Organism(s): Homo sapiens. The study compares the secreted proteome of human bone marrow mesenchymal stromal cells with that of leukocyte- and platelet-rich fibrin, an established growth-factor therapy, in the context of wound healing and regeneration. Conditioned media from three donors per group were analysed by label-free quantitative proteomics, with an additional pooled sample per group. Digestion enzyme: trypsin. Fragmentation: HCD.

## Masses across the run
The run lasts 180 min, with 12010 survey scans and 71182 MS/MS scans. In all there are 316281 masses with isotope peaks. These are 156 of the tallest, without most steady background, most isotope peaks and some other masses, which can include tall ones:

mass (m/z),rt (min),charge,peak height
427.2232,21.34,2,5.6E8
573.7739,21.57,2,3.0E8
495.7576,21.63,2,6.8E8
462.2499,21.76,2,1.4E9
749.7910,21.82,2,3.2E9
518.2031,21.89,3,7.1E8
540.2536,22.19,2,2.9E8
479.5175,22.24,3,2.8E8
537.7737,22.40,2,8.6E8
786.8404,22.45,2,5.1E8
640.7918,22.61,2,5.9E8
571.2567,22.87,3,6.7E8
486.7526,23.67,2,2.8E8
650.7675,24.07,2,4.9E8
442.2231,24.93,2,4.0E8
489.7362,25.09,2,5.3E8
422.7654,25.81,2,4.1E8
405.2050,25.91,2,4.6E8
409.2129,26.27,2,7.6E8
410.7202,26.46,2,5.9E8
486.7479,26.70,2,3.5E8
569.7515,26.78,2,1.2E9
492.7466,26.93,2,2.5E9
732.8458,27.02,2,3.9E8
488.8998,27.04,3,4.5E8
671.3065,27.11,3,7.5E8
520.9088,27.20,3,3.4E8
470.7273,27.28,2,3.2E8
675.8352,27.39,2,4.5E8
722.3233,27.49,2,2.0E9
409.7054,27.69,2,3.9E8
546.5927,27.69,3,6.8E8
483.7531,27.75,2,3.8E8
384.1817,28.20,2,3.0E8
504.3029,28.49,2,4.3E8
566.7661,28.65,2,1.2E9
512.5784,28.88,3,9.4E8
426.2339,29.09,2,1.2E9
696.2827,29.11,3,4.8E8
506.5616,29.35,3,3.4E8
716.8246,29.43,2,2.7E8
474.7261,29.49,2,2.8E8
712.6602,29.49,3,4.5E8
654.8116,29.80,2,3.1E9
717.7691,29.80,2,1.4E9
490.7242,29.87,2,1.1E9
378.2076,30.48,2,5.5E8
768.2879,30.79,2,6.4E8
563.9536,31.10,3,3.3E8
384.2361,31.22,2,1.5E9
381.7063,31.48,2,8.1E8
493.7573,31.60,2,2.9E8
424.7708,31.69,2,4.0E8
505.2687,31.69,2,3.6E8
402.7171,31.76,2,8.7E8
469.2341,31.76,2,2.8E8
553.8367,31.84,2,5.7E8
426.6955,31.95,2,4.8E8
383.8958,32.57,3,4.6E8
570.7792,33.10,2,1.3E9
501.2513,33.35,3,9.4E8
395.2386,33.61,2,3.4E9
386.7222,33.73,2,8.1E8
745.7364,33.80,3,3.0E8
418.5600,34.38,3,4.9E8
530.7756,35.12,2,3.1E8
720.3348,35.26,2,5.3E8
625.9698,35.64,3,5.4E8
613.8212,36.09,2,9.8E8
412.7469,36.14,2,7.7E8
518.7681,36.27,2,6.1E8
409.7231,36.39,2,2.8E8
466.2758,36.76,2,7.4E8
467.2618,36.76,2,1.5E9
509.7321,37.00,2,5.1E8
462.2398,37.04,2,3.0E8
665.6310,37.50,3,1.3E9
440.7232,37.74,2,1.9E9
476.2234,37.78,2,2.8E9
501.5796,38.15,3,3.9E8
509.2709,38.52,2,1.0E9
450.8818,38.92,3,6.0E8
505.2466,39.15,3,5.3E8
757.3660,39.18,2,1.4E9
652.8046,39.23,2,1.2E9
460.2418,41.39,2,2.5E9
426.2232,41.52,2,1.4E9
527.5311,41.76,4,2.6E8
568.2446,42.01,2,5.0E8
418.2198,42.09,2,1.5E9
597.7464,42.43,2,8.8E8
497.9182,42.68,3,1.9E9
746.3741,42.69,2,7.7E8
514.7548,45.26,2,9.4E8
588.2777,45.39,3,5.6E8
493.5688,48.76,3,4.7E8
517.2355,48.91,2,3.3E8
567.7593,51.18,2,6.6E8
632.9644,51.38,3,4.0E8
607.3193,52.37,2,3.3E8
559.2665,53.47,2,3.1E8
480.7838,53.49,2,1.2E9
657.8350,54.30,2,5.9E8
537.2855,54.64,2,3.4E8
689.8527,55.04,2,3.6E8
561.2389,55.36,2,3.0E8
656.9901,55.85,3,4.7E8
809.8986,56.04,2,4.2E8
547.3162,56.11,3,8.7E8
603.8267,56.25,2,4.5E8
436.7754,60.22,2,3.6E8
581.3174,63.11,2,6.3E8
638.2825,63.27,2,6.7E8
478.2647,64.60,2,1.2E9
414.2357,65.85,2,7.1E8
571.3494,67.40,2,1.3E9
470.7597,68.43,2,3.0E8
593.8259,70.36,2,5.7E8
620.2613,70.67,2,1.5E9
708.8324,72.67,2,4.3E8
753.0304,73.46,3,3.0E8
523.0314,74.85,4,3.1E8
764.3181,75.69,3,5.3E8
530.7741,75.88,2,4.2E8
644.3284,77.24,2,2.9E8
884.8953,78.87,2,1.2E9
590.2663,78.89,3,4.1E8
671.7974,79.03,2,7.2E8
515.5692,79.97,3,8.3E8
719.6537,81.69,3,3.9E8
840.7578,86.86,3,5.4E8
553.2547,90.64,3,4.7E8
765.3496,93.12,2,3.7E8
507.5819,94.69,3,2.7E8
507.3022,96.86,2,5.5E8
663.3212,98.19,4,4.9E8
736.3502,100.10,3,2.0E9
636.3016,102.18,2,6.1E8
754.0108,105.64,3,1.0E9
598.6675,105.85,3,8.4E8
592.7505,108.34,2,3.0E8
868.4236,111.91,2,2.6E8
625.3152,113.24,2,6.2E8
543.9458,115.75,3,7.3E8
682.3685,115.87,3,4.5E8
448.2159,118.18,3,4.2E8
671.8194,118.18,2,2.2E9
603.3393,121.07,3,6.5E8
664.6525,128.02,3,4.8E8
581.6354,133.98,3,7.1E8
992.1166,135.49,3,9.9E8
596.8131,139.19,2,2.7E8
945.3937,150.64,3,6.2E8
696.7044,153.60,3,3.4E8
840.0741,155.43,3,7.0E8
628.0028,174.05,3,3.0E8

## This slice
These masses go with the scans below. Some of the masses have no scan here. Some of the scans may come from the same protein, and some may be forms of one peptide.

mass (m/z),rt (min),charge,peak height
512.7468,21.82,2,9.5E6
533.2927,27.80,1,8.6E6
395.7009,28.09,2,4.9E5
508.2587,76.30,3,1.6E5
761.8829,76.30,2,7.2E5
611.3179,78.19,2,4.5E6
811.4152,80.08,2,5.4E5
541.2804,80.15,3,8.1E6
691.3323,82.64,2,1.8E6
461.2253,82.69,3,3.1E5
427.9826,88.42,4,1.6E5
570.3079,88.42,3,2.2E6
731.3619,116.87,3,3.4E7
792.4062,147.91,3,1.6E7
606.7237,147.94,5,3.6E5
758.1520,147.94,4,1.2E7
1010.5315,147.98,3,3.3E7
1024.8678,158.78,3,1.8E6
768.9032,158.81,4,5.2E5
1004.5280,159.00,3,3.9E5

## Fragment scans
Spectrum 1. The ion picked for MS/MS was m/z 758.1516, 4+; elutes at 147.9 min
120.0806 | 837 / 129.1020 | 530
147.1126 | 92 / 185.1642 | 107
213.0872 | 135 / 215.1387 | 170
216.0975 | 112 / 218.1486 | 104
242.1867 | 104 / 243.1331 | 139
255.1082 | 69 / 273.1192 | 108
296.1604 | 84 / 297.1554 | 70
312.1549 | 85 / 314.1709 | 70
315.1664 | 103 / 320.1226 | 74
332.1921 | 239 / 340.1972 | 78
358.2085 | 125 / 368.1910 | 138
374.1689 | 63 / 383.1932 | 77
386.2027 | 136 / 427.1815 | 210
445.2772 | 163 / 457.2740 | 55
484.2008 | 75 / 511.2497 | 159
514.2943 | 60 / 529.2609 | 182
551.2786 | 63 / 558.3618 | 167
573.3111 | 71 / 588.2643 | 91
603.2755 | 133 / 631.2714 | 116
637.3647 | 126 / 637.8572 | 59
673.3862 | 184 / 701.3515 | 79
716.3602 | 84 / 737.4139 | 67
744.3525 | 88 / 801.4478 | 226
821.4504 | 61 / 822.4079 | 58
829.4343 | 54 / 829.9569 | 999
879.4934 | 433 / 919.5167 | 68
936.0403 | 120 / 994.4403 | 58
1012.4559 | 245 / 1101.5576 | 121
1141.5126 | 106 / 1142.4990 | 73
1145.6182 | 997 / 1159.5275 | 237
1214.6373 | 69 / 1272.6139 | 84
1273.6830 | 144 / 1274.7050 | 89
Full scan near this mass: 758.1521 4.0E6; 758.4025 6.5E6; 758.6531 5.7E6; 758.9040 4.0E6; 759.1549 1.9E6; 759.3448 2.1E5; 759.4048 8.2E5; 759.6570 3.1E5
Leading candidate: ELASQPDVDGFLVGGASLKPEFVDIINAK - 0.99
Source protein: Triosephosphate isomerase (TPI1, P60174)
Peak assignments: 829.96 [y16²⁺]; 1145.62 [y10]; 120.08 [immonium F]; 129.10 [y1-H2O]; 879.49 [y17²⁺]; 1012.46 [b10]; 332.19 [y3]; 1159.53 [b11]; 801.45 [y15²⁺]; 427.18 [internal-PDVD]; 673.39 [y6]; 529.26 [b5]; 215.14 [a2]; 558.36 [y5]; 445.28 [y4]; 511.25 [b5-H2O]; 243.13 [b2]; 213.09 [internal-PD]; 637.36 [y11²⁺]; 936.04 [y18²⁺]; 631.27 [internal-PDVDGF]; 216.10 [internal-SQ]; 273.12 [internal-GGAS]; 1141.51 [b11-H2O]; 242.19 [internal-LK]; 218.15 [y2]; 315.17 [y3-NH3]; 147.11 [y1]; 588.26 [internal-PEFVD]; 312.15 [internal-PDV]; 1272.61 [b12]; 296.16 [b3-H2O]; 701.35 [internal-PEFVDI]; 383.19 [b4-H2O]; 484.20 [internal-PDVDG]; 320.12 [internal-DGF]; 1142.50 [b11-NH3]; 573.31 [y10²⁺]; 314.17 [b3]; 919.52 [y8]; 737.41 [y13²⁺]; 374.17 [internal-PEF]; 821.45 [y16-NH3²⁺]; 994.44 [b10-H2O]; 822.41 [b8-H2O]

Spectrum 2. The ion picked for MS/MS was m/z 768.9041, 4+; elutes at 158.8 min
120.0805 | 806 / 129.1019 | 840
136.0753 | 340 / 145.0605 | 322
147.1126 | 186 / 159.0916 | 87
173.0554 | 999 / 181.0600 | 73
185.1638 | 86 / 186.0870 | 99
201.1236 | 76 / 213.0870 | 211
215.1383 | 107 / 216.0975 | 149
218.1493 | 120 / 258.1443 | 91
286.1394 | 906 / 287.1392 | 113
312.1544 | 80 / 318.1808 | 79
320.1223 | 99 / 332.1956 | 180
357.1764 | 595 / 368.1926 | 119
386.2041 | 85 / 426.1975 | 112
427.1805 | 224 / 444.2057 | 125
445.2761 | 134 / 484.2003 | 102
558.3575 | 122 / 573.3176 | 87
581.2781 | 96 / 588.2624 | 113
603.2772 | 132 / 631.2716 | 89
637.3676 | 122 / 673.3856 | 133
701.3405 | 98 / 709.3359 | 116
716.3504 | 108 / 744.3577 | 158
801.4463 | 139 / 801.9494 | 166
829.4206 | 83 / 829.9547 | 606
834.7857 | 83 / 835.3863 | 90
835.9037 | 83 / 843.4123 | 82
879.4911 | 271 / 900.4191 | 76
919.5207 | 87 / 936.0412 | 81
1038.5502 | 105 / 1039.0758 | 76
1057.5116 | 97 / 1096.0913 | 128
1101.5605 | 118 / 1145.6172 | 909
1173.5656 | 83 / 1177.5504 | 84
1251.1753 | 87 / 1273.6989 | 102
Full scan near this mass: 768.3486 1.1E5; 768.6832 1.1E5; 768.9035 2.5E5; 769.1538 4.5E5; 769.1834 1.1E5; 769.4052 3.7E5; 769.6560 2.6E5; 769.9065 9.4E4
Against scan 1, the neutral mass is about 43.01 Da heavier. The peaks in common include scan 1's y8, y10, y10²⁺, y11²⁺, y15²⁺, y16²⁺, y17²⁺ and y18²⁺. Moved by the same mass: that scan's b2 to 286.14, b3 to 357.18.
Leading candidate: [Carbamyl]-ELASQPDVDGFLVGGASLKPEFVDIINAK - 0.90
Source protein: Triosephosphate isomerase (TPI1, P60174)
Peak assignments: 173.06 [b1]; 1145.62 [y10]; 286.14 [b2]; 129.10 [y1-H2O]; 120.08 [immonium F]; 829.95 [y16²⁺]; 357.18 [b3]; 145.06 [a1]; 879.49 [y17²⁺]; 427.18 [internal-PDVD]; 213.09 [internal-PD]; 147.11 [y1]; 332.20 [y3]; 801.95 [y15²⁺ iso1]; 216.10 [internal-SQ]; 801.45 [y15²⁺]; 445.28 [y4]; 673.39 [y6]; 444.21 [b4]; 558.36 [y5]; 637.37 [y11²⁺]; 218.15 [y2]; 588.26 [internal-PEFVD]; 426.20 [b4-H2O]; 484.20 [internal-PDVDG]; 1273.70 [y11]; 186.09 [internal-NA]; 320.12 [internal-DGF]; 258.14 [a2]; 631.27 [internal-PDVDGF]; 573.32 [y10²⁺]; 1251.18 [y24²⁺]; 919.52 [y8]; 936.04 [y18²⁺]; 312.15 [internal-PDV]; 318.18 [internal-GFL]; 201.12 [y2-NH3]

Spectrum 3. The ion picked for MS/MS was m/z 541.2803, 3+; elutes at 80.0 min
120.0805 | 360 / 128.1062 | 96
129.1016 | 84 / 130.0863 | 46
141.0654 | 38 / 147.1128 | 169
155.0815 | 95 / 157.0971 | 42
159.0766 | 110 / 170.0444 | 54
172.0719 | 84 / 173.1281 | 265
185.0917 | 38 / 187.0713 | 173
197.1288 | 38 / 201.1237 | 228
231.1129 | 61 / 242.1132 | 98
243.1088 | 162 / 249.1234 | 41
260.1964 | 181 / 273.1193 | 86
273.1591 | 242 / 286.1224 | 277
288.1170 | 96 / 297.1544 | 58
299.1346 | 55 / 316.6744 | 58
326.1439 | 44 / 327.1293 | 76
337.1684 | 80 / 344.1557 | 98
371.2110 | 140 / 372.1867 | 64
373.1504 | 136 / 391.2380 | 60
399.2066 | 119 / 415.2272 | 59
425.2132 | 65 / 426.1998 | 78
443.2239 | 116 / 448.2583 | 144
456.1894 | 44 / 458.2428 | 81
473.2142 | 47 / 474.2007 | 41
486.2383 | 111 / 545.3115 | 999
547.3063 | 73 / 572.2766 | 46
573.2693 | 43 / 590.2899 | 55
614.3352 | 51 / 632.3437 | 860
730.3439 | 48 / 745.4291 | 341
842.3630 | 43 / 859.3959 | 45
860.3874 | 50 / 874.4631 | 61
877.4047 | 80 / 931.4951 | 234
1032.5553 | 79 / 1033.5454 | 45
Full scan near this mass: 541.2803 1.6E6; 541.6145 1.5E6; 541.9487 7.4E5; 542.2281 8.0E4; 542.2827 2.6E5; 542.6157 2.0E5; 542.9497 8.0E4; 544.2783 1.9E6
Leading candidate: VTNGAFTGEISPGMIK - 0.99
Source protein: Triosephosphate isomerase (TPI1, P60174)
Peak assignments: 545.31 [y5]; 632.34 [y6]; 120.08 [immonium F]; 745.43 [y7]; 286.12 [internal-PGM]; 173.13 [a2]; 273.16 [y5²⁺]; 931.50 [y9]; 201.12 [b2]; 260.20 [y2]; 187.07 [internal-GE]; 147.11 [y1]; 243.11 [internal-NGA]; 448.26 [y4]; 399.21 [internal-PGMI]; 443.22 [b5]; 159.08 [internal-TG]; 242.11 [internal-SPG]; 344.16 [internal-TNGA]; 288.12 [internal-TGE]; 155.08 [internal-PG]; 273.12 [internal-TNG]; 172.07 [internal-NG]; 129.10 [y1-H2O]; 877.40 [b9]; 426.20 [b5-NH3]; 425.21 [b5-H2O]; 372.19 [b4]; 231.11 [internal-FT-H2O]; 874.46 [y8]; 391.24 [y3]; 415.23 [a5]; 297.15 [b3-H2O]; 316.67 [y6²⁺]; 590.29 [b6]; 614.34 [y6-H2O]; 860.39 [b9-NH3]; 730.34 [b8-H2O]; 572.28 [b6-H2O]; 130.09 [y1-NH3]; 859.40 [b9-H2O]; 573.27 [b6-NH3]; 157.10 [internal-SP-CO]; 249.12 [internal-FT]; 185.09 [internal-SP]; 141.07 [internal-TG-H2O]

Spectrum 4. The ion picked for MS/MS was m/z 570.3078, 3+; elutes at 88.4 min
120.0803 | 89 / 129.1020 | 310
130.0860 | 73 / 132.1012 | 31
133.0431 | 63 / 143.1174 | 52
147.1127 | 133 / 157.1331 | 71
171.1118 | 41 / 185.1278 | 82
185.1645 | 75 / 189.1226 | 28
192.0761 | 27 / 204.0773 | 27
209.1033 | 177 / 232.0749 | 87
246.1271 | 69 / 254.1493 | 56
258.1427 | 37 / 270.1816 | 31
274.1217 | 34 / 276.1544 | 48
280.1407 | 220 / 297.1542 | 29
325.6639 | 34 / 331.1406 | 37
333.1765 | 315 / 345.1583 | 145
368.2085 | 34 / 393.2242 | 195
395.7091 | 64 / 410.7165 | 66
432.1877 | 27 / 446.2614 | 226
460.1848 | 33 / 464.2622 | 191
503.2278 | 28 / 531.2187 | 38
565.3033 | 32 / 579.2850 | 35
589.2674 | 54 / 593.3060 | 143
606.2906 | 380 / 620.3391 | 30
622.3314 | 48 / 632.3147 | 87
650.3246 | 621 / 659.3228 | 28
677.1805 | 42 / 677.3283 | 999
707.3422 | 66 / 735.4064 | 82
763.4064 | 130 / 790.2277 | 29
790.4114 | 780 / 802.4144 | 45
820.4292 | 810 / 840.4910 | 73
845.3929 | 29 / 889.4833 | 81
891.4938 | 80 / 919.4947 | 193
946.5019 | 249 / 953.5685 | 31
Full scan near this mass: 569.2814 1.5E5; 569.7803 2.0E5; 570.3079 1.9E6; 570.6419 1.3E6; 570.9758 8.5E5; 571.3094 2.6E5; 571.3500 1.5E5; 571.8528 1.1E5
Leading candidate: AHALAEGLGVIAC[Carbamidomethyl]IGEK - 0.99
Source protein: Triosephosphate isomerase (TPI1, P60174)
Peak assignments: 677.33 [y6]; 820.43 [b9]; 790.41 [y7]; 650.32 [b7]; 606.29 [y5]; 333.18 [y3]; 129.10 [y1-H2O]; 946.50 [y9]; 446.26 [y4]; 280.14 [b3]; 393.22 [b4]; 919.49 [b10]; 464.26 [b5]; 209.10 [b2]; 345.16 [internal-IAC[Carbamidomethyl]]; 593.31 [b6]; 147.11 [y1]; 763.41 [b8]; 232.07 [internal-AC[Carbamidomethyl]]; 632.31 [b7-H2O]; 185.13 [internal-AL]; 889.48 [y8]; 130.09 [y1-NH3]; 157.13 [internal-AL-CO]; 246.13 [internal-C[Carbamidomethyl]I-CO]; 410.72 [b9²⁺]; 395.71 [y7²⁺]; 133.04 [immonium C(cam)]; 589.27 [y5-NH3]; 143.12 [internal-GL-CO]; 622.33 [a7]; 276.15 [y2]; 802.41 [b9-H2O]; 171.11 [internal-GL]; 258.14 [y2-H2O]; 331.14 [internal-C[Carbamidomethyl]IG]; 274.12 [internal-C[Carbamidomethyl]I]; 325.66 [b7²⁺]; 460.18 [internal-C[Carbamidomethyl]IGE]; 270.18 [internal-LGV]; 297.15 [b6²⁺]; 659.32 [y6-H2O]

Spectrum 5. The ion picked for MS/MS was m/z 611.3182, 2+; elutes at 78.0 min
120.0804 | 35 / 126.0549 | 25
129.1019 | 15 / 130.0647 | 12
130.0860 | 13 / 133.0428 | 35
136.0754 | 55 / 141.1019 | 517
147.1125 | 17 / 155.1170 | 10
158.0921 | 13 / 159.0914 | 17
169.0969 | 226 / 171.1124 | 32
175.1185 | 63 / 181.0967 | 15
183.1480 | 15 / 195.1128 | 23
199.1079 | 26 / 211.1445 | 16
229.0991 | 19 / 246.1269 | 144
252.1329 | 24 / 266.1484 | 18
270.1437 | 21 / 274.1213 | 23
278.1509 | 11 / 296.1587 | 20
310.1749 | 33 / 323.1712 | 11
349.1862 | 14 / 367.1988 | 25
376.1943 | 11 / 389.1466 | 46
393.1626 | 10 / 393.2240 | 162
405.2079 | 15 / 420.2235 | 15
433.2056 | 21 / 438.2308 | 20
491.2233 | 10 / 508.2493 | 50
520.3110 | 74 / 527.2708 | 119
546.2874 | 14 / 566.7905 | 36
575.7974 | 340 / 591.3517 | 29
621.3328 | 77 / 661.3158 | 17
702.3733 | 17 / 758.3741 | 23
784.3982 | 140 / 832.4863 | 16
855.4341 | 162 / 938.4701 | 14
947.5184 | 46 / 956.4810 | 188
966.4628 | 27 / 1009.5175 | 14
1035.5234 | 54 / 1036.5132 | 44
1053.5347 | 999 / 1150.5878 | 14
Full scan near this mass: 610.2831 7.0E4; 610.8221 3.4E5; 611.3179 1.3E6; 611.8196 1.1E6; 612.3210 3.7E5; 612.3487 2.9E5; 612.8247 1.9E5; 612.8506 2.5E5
Leading candidate: APPTAYIDFAR - 0.99
Source protein: Triosephosphate isomerase (TPI1, P60174)
Peak assignments: 1053.53 [y9]; 141.10 [a2]; 575.80 [y10²⁺]; 169.10 [b2]; 956.48 [y8]; 855.43 [y7]; 393.22 [y3]; 784.40 [y6]; 527.27 [y9²⁺]; 621.33 [y5]; 175.12 [y1]; 136.08 [immonium Y]; 1035.52 [y9-H2O]; 508.25 [y4]; 1036.51 [y9-NH3]; 566.79 [y10-H2O²⁺]; 120.08 [immonium F]; 171.11 [internal-PT-CO]; 199.11 [internal-PT]; 367.20 [b4]; 252.13 [internal-PTA-H2O]; 195.11 [internal-PP]; 433.21 [internal-PTAY]; 270.14 [internal-PTA]; 438.23 [b5]; 296.16 [internal-PPT]; 266.15 [b3]; 661.32 [internal-PTAYID]; 181.10 [internal-PT-H2O]; 420.22 [b5-H2O]; 349.19 [b4-H2O]; 546.29 [internal-PTAYI]; 1150.59 [y10]; 938.47 [y8-H2O]; 158.09 [y1-NH3]; 278.15 [internal-PPT-H2O]; 376.19 [y3-NH3]; 491.22 [y4-NH3]

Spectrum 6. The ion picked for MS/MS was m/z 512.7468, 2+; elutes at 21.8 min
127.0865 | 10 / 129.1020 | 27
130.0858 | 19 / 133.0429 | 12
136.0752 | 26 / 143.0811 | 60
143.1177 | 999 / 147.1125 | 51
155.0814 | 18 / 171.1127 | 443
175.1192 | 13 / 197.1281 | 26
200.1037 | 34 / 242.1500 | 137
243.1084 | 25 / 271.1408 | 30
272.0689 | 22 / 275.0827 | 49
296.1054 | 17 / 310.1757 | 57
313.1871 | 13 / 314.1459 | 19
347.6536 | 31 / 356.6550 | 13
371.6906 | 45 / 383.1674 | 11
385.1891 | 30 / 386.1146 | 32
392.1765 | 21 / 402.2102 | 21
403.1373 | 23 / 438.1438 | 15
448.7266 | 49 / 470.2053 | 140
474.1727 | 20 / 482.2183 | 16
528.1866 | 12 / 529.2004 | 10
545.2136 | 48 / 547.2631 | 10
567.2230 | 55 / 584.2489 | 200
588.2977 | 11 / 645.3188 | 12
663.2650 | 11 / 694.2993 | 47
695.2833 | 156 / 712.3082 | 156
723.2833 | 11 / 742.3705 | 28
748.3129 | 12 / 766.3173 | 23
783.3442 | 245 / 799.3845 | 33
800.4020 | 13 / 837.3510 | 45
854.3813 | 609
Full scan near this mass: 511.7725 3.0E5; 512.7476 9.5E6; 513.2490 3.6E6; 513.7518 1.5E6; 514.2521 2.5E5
Leading candidate: AVAAQNC[Carbamidomethyl]YK - 0.99
Source protein: Triosephosphate isomerase (TPI1, P60174)
Peak assignments: 143.12 [a2]; 854.38 [y7]; 171.11 [b2]; 783.34 [y6]; 584.25 [y4]; 695.28 [y5-NH3]; 712.31 [y5]; 470.21 [y3]; 242.15 [b3]; 143.08 [internal-AA]; 310.18 [y2]; 567.22 [y4-NH3]; 147.11 [y1]; 275.08 [internal-NC[Carbamidomethyl]]; 837.35 [y7-NH3]; 200.10 [internal-AQ]; 271.14 [internal-AAQ]; 129.10 [y1-H2O]; 136.08 [immonium Y]; 243.11 [internal-QN]; 766.32 [y6-NH3]; 403.14 [internal-QNC[Carbamidomethyl]]; 392.18 [y6²⁺]; 474.17 [internal-AQNC[Carbamidomethyl]]; 130.09 [y1-NH3]; 314.15 [internal-AQN]; 438.14 [internal-NC[Carbamidomethyl]Y]; 356.66 [y5²⁺]; 313.19 [b4]; 133.04 [immonium C(cam)]

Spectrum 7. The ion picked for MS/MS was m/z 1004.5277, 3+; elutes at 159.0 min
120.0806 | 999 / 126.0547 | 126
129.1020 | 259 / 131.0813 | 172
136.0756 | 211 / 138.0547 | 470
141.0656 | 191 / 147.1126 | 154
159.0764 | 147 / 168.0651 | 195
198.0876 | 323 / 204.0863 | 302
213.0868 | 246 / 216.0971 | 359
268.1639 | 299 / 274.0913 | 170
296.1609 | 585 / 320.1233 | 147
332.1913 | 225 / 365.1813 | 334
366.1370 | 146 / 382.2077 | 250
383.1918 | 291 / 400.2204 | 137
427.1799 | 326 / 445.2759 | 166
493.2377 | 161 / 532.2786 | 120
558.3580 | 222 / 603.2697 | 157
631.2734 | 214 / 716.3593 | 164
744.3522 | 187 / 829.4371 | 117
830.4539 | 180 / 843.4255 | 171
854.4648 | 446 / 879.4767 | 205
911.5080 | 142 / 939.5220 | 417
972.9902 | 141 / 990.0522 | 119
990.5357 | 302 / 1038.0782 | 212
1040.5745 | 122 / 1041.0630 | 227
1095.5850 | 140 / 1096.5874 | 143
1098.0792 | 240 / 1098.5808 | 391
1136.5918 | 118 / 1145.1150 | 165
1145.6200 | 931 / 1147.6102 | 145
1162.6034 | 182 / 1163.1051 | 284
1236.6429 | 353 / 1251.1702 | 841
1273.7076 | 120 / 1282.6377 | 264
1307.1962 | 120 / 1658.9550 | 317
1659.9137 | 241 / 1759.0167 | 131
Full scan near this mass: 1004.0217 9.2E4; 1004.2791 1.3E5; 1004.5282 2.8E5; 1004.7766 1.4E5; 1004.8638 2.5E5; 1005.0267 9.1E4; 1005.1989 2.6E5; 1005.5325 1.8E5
Leading candidate: [Glu->pyro-Glu]-ELASQPDVDGFLVGGASLKPEFVDIINAK - 0.35
Source protein: Triosephosphate isomerase (TPI1, P60174), if the peptide is right
Peak assignments: 120.08 [immonium F]; 1145.62 [y10]; 1251.17 [y24²⁺]; 296.16 [b3]; 216.10 [internal-GAS]; 365.18 [b4-H2O]; 427.18 [internal-PDVD]; 198.09 [internal-GAS-H2O]; 268.16 [a3]; 383.19 [b4]; 129.10 [y1-H2O]; 332.19 [y3]; 558.36 [y5]; 631.27 [internal-PDVDGF]; 1038.08 [y20²⁺]; 879.48 [y17²⁺]; 445.28 [y4]; 1145.12 [y22²⁺]; 493.24 [b5-H2O]; 147.11 [y1]; 320.12 [internal-DGF]; 1095.59 [y21²⁺]; 400.22 [internal-LASQ]; 1273.71 [y11]

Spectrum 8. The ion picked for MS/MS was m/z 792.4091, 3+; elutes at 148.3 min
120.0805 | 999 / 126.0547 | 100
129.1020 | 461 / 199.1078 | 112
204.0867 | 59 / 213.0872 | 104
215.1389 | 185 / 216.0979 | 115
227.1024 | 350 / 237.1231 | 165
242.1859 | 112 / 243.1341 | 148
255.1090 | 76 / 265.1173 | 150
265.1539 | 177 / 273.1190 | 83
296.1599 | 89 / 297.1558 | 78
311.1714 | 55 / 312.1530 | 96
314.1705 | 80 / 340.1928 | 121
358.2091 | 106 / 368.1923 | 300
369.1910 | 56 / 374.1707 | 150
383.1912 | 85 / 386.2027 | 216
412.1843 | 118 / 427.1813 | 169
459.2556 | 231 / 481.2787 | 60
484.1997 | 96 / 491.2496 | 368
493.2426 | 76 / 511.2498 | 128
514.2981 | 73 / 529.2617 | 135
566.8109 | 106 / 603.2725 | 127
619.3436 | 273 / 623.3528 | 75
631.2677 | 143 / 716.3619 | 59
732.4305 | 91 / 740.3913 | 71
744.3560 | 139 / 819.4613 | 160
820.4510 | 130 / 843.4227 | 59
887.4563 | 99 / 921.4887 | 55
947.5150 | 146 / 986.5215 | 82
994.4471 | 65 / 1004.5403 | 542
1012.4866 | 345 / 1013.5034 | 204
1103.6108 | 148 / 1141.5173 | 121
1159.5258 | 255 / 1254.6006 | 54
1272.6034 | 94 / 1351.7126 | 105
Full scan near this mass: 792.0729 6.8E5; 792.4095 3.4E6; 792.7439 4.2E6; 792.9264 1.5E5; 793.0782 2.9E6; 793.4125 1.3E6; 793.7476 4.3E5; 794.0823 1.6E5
Relative to scan 1, this peptide measures about 654.37 Da lighter. The peaks in common include that scan's b2, b3, b5, b11 and b12. Moved by the same mass: scan 1's y10 to 491.25 (y4 here).
Leading candidate: ELASQPDVDGFLVGGASLKPEFV - 0.99
Source protein: Triosephosphate isomerase (TPI1, P60174)
Peak assignments: 120.08 [immonium F]; 1004.54 [y10]; 491.25 [y4]; 227.10 [internal-PE]; 619.34 [y5]; 1159.53 [b11]; 215.14 [a2]; 265.15 [y2]; 427.18 [internal-PDVD]; 819.46 [y7]; 374.17 [internal-PEF]; 243.13 [b2]; 1103.61 [y11]; 947.52 [y9]; 631.27 [internal-PDVDGF]; 529.26 [b5]; 511.25 [b5-H2O]; 1141.52 [b11-H2O]; 216.10 [internal-SQ]; 242.19 [internal-LK]; 199.11 [internal-PE-CO]; 213.09 [internal-PD]; 312.15 [internal-PDV]; 484.20 [internal-PDVDG]; 1272.60 [b12]; 732.43 [y6]; 296.16 [b3-H2O]; 383.19 [b4-H2O]; 273.12 [internal-GGAS]; 986.52 [y10-H2O]; 314.17 [b3]; 994.45 [b10-H2O]; 1254.60 [b12-H2O]

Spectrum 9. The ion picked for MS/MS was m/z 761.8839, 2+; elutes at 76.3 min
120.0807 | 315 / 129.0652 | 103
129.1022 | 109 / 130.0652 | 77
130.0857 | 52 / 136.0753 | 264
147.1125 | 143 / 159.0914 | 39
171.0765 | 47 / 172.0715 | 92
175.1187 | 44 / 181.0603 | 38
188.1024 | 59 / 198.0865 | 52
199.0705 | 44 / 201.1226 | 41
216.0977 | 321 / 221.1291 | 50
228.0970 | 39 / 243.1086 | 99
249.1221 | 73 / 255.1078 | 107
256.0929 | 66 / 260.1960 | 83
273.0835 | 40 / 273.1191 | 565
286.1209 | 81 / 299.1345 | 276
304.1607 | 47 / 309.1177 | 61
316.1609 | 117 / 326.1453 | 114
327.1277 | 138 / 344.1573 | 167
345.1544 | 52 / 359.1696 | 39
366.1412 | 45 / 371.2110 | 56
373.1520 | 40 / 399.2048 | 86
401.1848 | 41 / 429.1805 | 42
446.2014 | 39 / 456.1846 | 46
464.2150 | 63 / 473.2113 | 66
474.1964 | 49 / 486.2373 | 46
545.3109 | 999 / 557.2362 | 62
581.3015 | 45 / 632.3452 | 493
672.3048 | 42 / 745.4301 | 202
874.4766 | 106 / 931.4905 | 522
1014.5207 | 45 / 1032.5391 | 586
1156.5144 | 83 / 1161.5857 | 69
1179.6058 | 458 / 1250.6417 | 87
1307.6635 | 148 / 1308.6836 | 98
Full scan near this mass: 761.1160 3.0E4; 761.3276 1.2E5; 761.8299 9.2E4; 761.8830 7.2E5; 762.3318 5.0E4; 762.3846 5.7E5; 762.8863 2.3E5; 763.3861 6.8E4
Relative to scan 3, this peptide measures about 99.07 Da lighter. The peaks in common include scan 3's y1, y2, y5, y6, y7, y8 and y9. Moved by the same mass: scan 3's b4 to 273.12 (b3 here), b5 to 344.16 (b4 here).
Leading candidate: TNGAFTGEISPGMIK - 0.99
Source protein: Triosephosphate isomerase (TPI1, P60174)
Peak assignments: 545.31 [y5]; 1032.54 [y10]; 273.12 [b3]; 931.49 [y9]; 632.35 [y6]; 1179.61 [y11]; 216.10 [b2]; 120.08 [immonium F]; 745.43 [y7]; 344.16 [b4]; 1307.66 [y13]; 147.11 [y1]; 327.13 [b4-NH3]; 316.16 [a4]; 326.15 [b4-H2O]; 129.10 [y1-H2O]; 255.11 [b3-H2O]; 874.48 [y8]; 129.07 [internal-GA]; 243.11 [internal-NGA]; 172.07 [internal-NG]; 1250.64 [y12]; 399.20 [internal-PGMI]; 260.20 [y2]; 286.12 [internal-PGM]; 249.12 [internal-FT]; 1161.59 [y11-H2O]; 473.21 [b5-H2O]; 256.09 [b3-NH3]; 188.10 [a2]; 198.09 [b2-H2O]; 130.09 [y1-NH3]; 221.13 [internal-FT-CO]; 474.20 [b5-NH3]; 581.30 [y11-H2O²⁺]; 1014.52 [y10-H2O]; 199.07 [b2-NH3]; 201.12 [internal-IS]; 373.15 [internal-SPGM]

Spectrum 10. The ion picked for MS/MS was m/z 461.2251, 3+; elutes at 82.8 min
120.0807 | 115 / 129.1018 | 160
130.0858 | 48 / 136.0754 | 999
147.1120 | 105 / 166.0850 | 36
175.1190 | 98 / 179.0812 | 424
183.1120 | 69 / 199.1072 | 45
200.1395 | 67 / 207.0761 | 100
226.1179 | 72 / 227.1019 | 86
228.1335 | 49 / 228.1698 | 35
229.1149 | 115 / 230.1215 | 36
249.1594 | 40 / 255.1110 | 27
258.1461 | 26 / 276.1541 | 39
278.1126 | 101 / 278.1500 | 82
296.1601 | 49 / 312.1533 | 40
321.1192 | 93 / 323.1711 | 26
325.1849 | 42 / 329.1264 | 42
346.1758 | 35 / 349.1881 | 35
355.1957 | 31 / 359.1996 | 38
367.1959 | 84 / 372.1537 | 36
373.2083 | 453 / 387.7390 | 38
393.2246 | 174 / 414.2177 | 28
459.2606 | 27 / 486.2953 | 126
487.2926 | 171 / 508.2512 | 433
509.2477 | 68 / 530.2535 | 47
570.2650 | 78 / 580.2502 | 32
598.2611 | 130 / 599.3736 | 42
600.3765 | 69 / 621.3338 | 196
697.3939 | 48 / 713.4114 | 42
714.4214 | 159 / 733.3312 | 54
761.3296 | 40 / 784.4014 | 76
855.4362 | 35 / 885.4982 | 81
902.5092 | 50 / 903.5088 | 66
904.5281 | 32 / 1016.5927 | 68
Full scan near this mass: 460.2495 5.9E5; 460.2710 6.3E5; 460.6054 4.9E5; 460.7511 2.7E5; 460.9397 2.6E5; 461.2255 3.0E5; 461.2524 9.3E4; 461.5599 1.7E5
Compared with scan 5, the neutral mass is about 160.03 Da heavier. Shared peaks include that scan's y1, y3, y4, y5, y6 and y7. Shifted by that mass: scan 5's b2 to 329.13 (b3 here), b5 to 598.26 (b6 here).
Leading candidate: C[Carbamidomethyl]APPTAYIDFAR - 0.99
Source protein: Triosephosphate isomerase (TPI1, P60174)
Peak assignments: 136.08 [immonium Y]; 508.25 [y4]; 621.33 [y5]; 393.22 [y3]; 598.26 [b6]; 120.08 [immonium F]; 175.12 [y1]; 367.20 [internal-APPT]; 278.15 [internal-PPT-H2O]; 784.40 [y6]; 733.33 [a7]; 296.16 [internal-PPT]; 329.13 [b3]; 761.33 [b7]; 855.44 [y7]; 580.25 [b6-H2O]

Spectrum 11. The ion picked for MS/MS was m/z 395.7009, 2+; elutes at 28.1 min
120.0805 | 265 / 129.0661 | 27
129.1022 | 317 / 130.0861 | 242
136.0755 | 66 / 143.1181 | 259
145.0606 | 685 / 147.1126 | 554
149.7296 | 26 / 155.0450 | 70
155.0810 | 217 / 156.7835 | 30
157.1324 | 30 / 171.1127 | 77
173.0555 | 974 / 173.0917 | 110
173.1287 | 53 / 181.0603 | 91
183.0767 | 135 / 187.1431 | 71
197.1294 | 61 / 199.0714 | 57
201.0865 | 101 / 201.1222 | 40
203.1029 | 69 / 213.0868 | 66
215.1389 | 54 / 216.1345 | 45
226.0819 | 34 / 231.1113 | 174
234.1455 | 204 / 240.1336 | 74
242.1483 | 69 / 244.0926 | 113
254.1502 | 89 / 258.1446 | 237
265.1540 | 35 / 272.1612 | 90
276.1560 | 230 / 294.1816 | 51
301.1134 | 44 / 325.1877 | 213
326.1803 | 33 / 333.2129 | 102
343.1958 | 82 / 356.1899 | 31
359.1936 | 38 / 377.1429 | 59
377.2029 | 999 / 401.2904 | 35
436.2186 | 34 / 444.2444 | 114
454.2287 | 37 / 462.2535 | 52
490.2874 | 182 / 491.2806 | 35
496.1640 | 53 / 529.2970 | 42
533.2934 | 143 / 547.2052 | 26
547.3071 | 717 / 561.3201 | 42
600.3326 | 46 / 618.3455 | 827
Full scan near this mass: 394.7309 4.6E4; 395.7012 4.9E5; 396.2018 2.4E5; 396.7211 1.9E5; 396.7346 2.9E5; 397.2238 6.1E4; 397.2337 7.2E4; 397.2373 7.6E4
Leading candidate: [Carbamyl]-EAGITEK - 0.90
Source protein: Triosephosphate isomerase (TPI1, P60174)
Peak assignments: 377.20 [y3]; 173.06 [b1]; 618.35 [y6]; 547.31 [y5]; 145.06 [a1]; 147.11 [y1]; 129.10 [y1-H2O]; 143.12 [internal-GI-CO]; 130.09 [y1-NH3]; 258.14 [y2-H2O]; 276.16 [y2]; 490.29 [y4]; 244.09 [b2]; 272.16 [internal-GIT]; 254.15 [internal-GIT-H2O]; 343.20 [internal-AGIT]; 171.11 [internal-GI]; 187.14 [internal-IT-CO]; 242.15 [internal-AGI]; 197.13 [internal-IT-H2O]; 215.14 [internal-IT]; 600.33 [y6-H2O]; 301.11 [b3]; 529.30 [y5-H2O]; 359.19 [y3-H2O]; 265.15 [y5-H2O²⁺]; 226.08 [b2-H2O]; 129.07 [internal-AG]

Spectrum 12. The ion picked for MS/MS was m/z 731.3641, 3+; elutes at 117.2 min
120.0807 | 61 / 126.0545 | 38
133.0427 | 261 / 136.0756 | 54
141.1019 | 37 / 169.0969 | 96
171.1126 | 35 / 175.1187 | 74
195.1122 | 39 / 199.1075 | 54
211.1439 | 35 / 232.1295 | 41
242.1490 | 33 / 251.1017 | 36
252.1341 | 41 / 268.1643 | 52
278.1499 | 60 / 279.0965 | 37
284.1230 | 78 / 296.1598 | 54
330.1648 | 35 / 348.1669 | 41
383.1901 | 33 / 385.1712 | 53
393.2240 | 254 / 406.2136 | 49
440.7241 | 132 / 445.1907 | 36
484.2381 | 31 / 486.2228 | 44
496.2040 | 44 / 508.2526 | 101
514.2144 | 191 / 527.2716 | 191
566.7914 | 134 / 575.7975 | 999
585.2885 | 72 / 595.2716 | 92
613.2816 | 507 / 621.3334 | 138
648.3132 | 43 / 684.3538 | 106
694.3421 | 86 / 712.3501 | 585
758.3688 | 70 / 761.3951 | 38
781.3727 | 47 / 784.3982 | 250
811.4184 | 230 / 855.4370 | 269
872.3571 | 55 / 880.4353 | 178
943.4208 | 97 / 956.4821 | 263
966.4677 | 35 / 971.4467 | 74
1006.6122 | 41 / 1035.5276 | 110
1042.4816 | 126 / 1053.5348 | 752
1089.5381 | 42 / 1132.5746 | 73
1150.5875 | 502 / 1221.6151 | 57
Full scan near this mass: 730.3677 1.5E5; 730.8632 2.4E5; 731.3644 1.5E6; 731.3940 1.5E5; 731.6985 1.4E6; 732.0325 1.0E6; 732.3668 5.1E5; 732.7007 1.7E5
Against scan 10, this peptide measures about 810.42 Da heavier. Recurring here: that scan's y1, y3, y4, y5, y6 and y7.
Leading candidate: VPADTEVVC[Carbamidomethyl]APPTAYIDFAR - 0.98
Source protein: Triosephosphate isomerase (TPI1, P60174)
Peak assignments: 575.80 [y10²⁺]; 1053.53 [y9]; 712.35 [b7]; 613.28 [b6]; 1150.59 [y10]; 855.44 [y7]; 956.48 [y8]; 133.04 [immonium C(cam)]; 393.22 [y3]; 784.40 [y6]; 811.42 [b8]; 527.27 [y9²⁺]; 514.21 [internal-PADTE]; 621.33 [y5]; 566.79 [y10-H2O²⁺]; 1042.48 [b10]; 1035.53 [y9-H2O]; 684.35 [a7]; 508.25 [y4]; 169.10 [internal-PA]; 595.27 [b6-H2O]; 694.34 [b7-H2O]; 284.12 [internal-PAD]; 971.45 [b9]; 175.12 [y1]; 1132.57 [y10-H2O]; 585.29 [a6]; 120.08 [immonium F]; 278.15 [internal-PPT-H2O]; 1221.62 [y11]; 136.08 [immonium Y]; 199.11 [internal-PT]; 296.16 [internal-PPT]; 385.17 [internal-PADT]; 268.16 [b3]; 195.11 [internal-PP]; 141.10 [internal-PA-CO]; 445.19 [internal-DTEV]; 171.11 [internal-PT-CO]; 330.16 [internal-TEV]; 383.19 [b4]; 484.24 [b5]

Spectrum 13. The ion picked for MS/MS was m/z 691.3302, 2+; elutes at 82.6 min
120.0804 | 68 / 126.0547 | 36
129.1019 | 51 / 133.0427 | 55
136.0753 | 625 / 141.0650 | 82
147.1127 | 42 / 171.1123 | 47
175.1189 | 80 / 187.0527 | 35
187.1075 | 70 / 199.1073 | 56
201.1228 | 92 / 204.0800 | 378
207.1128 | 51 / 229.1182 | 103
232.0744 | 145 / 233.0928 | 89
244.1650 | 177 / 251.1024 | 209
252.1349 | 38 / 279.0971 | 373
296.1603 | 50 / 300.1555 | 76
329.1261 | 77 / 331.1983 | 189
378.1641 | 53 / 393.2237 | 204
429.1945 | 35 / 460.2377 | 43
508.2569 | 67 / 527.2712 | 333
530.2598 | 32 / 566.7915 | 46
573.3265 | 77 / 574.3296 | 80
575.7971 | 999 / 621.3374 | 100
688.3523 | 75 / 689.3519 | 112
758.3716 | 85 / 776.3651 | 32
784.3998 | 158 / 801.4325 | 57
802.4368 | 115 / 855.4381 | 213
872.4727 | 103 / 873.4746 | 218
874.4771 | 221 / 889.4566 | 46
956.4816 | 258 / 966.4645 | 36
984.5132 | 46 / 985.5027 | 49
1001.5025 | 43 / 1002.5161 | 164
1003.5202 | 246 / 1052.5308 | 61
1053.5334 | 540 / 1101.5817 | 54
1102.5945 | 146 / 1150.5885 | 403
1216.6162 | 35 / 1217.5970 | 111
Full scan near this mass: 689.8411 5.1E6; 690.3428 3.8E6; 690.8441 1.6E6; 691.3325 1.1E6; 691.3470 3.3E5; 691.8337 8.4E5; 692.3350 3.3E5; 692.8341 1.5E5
Same neutral mass as scan 10, at another charge and at about the same time. Recurring here: scan 10's b3, y1, y3, y4, y5, y6 and y7.
Leading candidate: C[Carbamidomethyl]APPTAYIDFAR - 0.99
Source protein: Triosephosphate isomerase (TPI1, P60174)
Peak assignments: 575.80 [y10²⁺]; 136.08 [immonium Y]; 1053.53 [y9]; 1150.59 [y10]; 204.08 [a2]; 527.27 [y9²⁺]; 956.48 [y8]; 855.44 [y7]; 393.22 [y3]; 784.40 [y6]; 232.07 [b2]; 229.12 [internal-ID]; 621.34 [y5]; 201.12 [internal-ID-CO]; 175.12 [y1]; 329.13 [b3]; 120.08 [immonium F]; 508.26 [y4]; 199.11 [internal-PT]; 133.04 [a1]; 296.16 [internal-PPT]; 171.11 [internal-PT-CO]; 566.79 [y10-H2O²⁺]; 530.26 [internal-PPTAY]

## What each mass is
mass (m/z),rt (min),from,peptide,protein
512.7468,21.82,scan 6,AVAAQNC[Carbamidomethyl]YK,TPI1
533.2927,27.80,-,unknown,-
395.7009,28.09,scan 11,[Carbamyl]-EAGITEK,TPI1
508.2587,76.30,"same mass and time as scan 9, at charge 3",TNGAFTGEISPGMIK,TPI1
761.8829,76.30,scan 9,TNGAFTGEISPGMIK,TPI1
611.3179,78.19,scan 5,APPTAYIDFAR,TPI1
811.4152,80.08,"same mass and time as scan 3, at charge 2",VTNGAFTGEISPGMIK,TPI1
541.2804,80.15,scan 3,VTNGAFTGEISPGMIK,TPI1
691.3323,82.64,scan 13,C[Carbamidomethyl]APPTAYIDFAR,TPI1
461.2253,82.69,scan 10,C[Carbamidomethyl]APPTAYIDFAR,TPI1
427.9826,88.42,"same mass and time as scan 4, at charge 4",AHALAEGLGVIAC[Carbamidomethyl]IGEK,TPI1
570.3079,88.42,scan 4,AHALAEGLGVIAC[Carbamidomethyl]IGEK,TPI1
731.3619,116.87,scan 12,VPADTEVVC[Carbamidomethyl]APPTAYIDFAR,TPI1
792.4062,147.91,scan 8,ELASQPDVDGFLVGGASLKPEFV,TPI1
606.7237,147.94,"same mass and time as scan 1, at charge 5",ELASQPDVDGFLVGGASLKPEFVDIINAK,TPI1
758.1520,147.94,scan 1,ELASQPDVDGFLVGGASLKPEFVDIINAK,TPI1
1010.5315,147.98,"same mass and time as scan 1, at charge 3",ELASQPDVDGFLVGGASLKPEFVDIINAK,TPI1
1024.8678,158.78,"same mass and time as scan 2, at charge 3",[Carbamyl]-ELASQPDVDGFLVGGASLKPEFVDIINAK,TPI1
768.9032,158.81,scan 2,[Carbamyl]-ELASQPDVDGFLVGGASLKPEFVDIINAK,TPI1
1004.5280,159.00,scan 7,[Glu->pyro-Glu]-ELASQPDVDGFLVGGASLKPEFVDIINAK (only a guess),"TPI1, if the peptide is right"

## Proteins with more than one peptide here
- Scans 1, 2, 3, 4, 5, 6, 8, 9, 10, 11, 12 and 13: 10 peptides of Triosephosphate isomerase (TPI1, P60174). These scans cover residues 34-53, 61-85, 115-131, 136-142 and 220-248 of its 249 residues. Scan 7 may belong here too.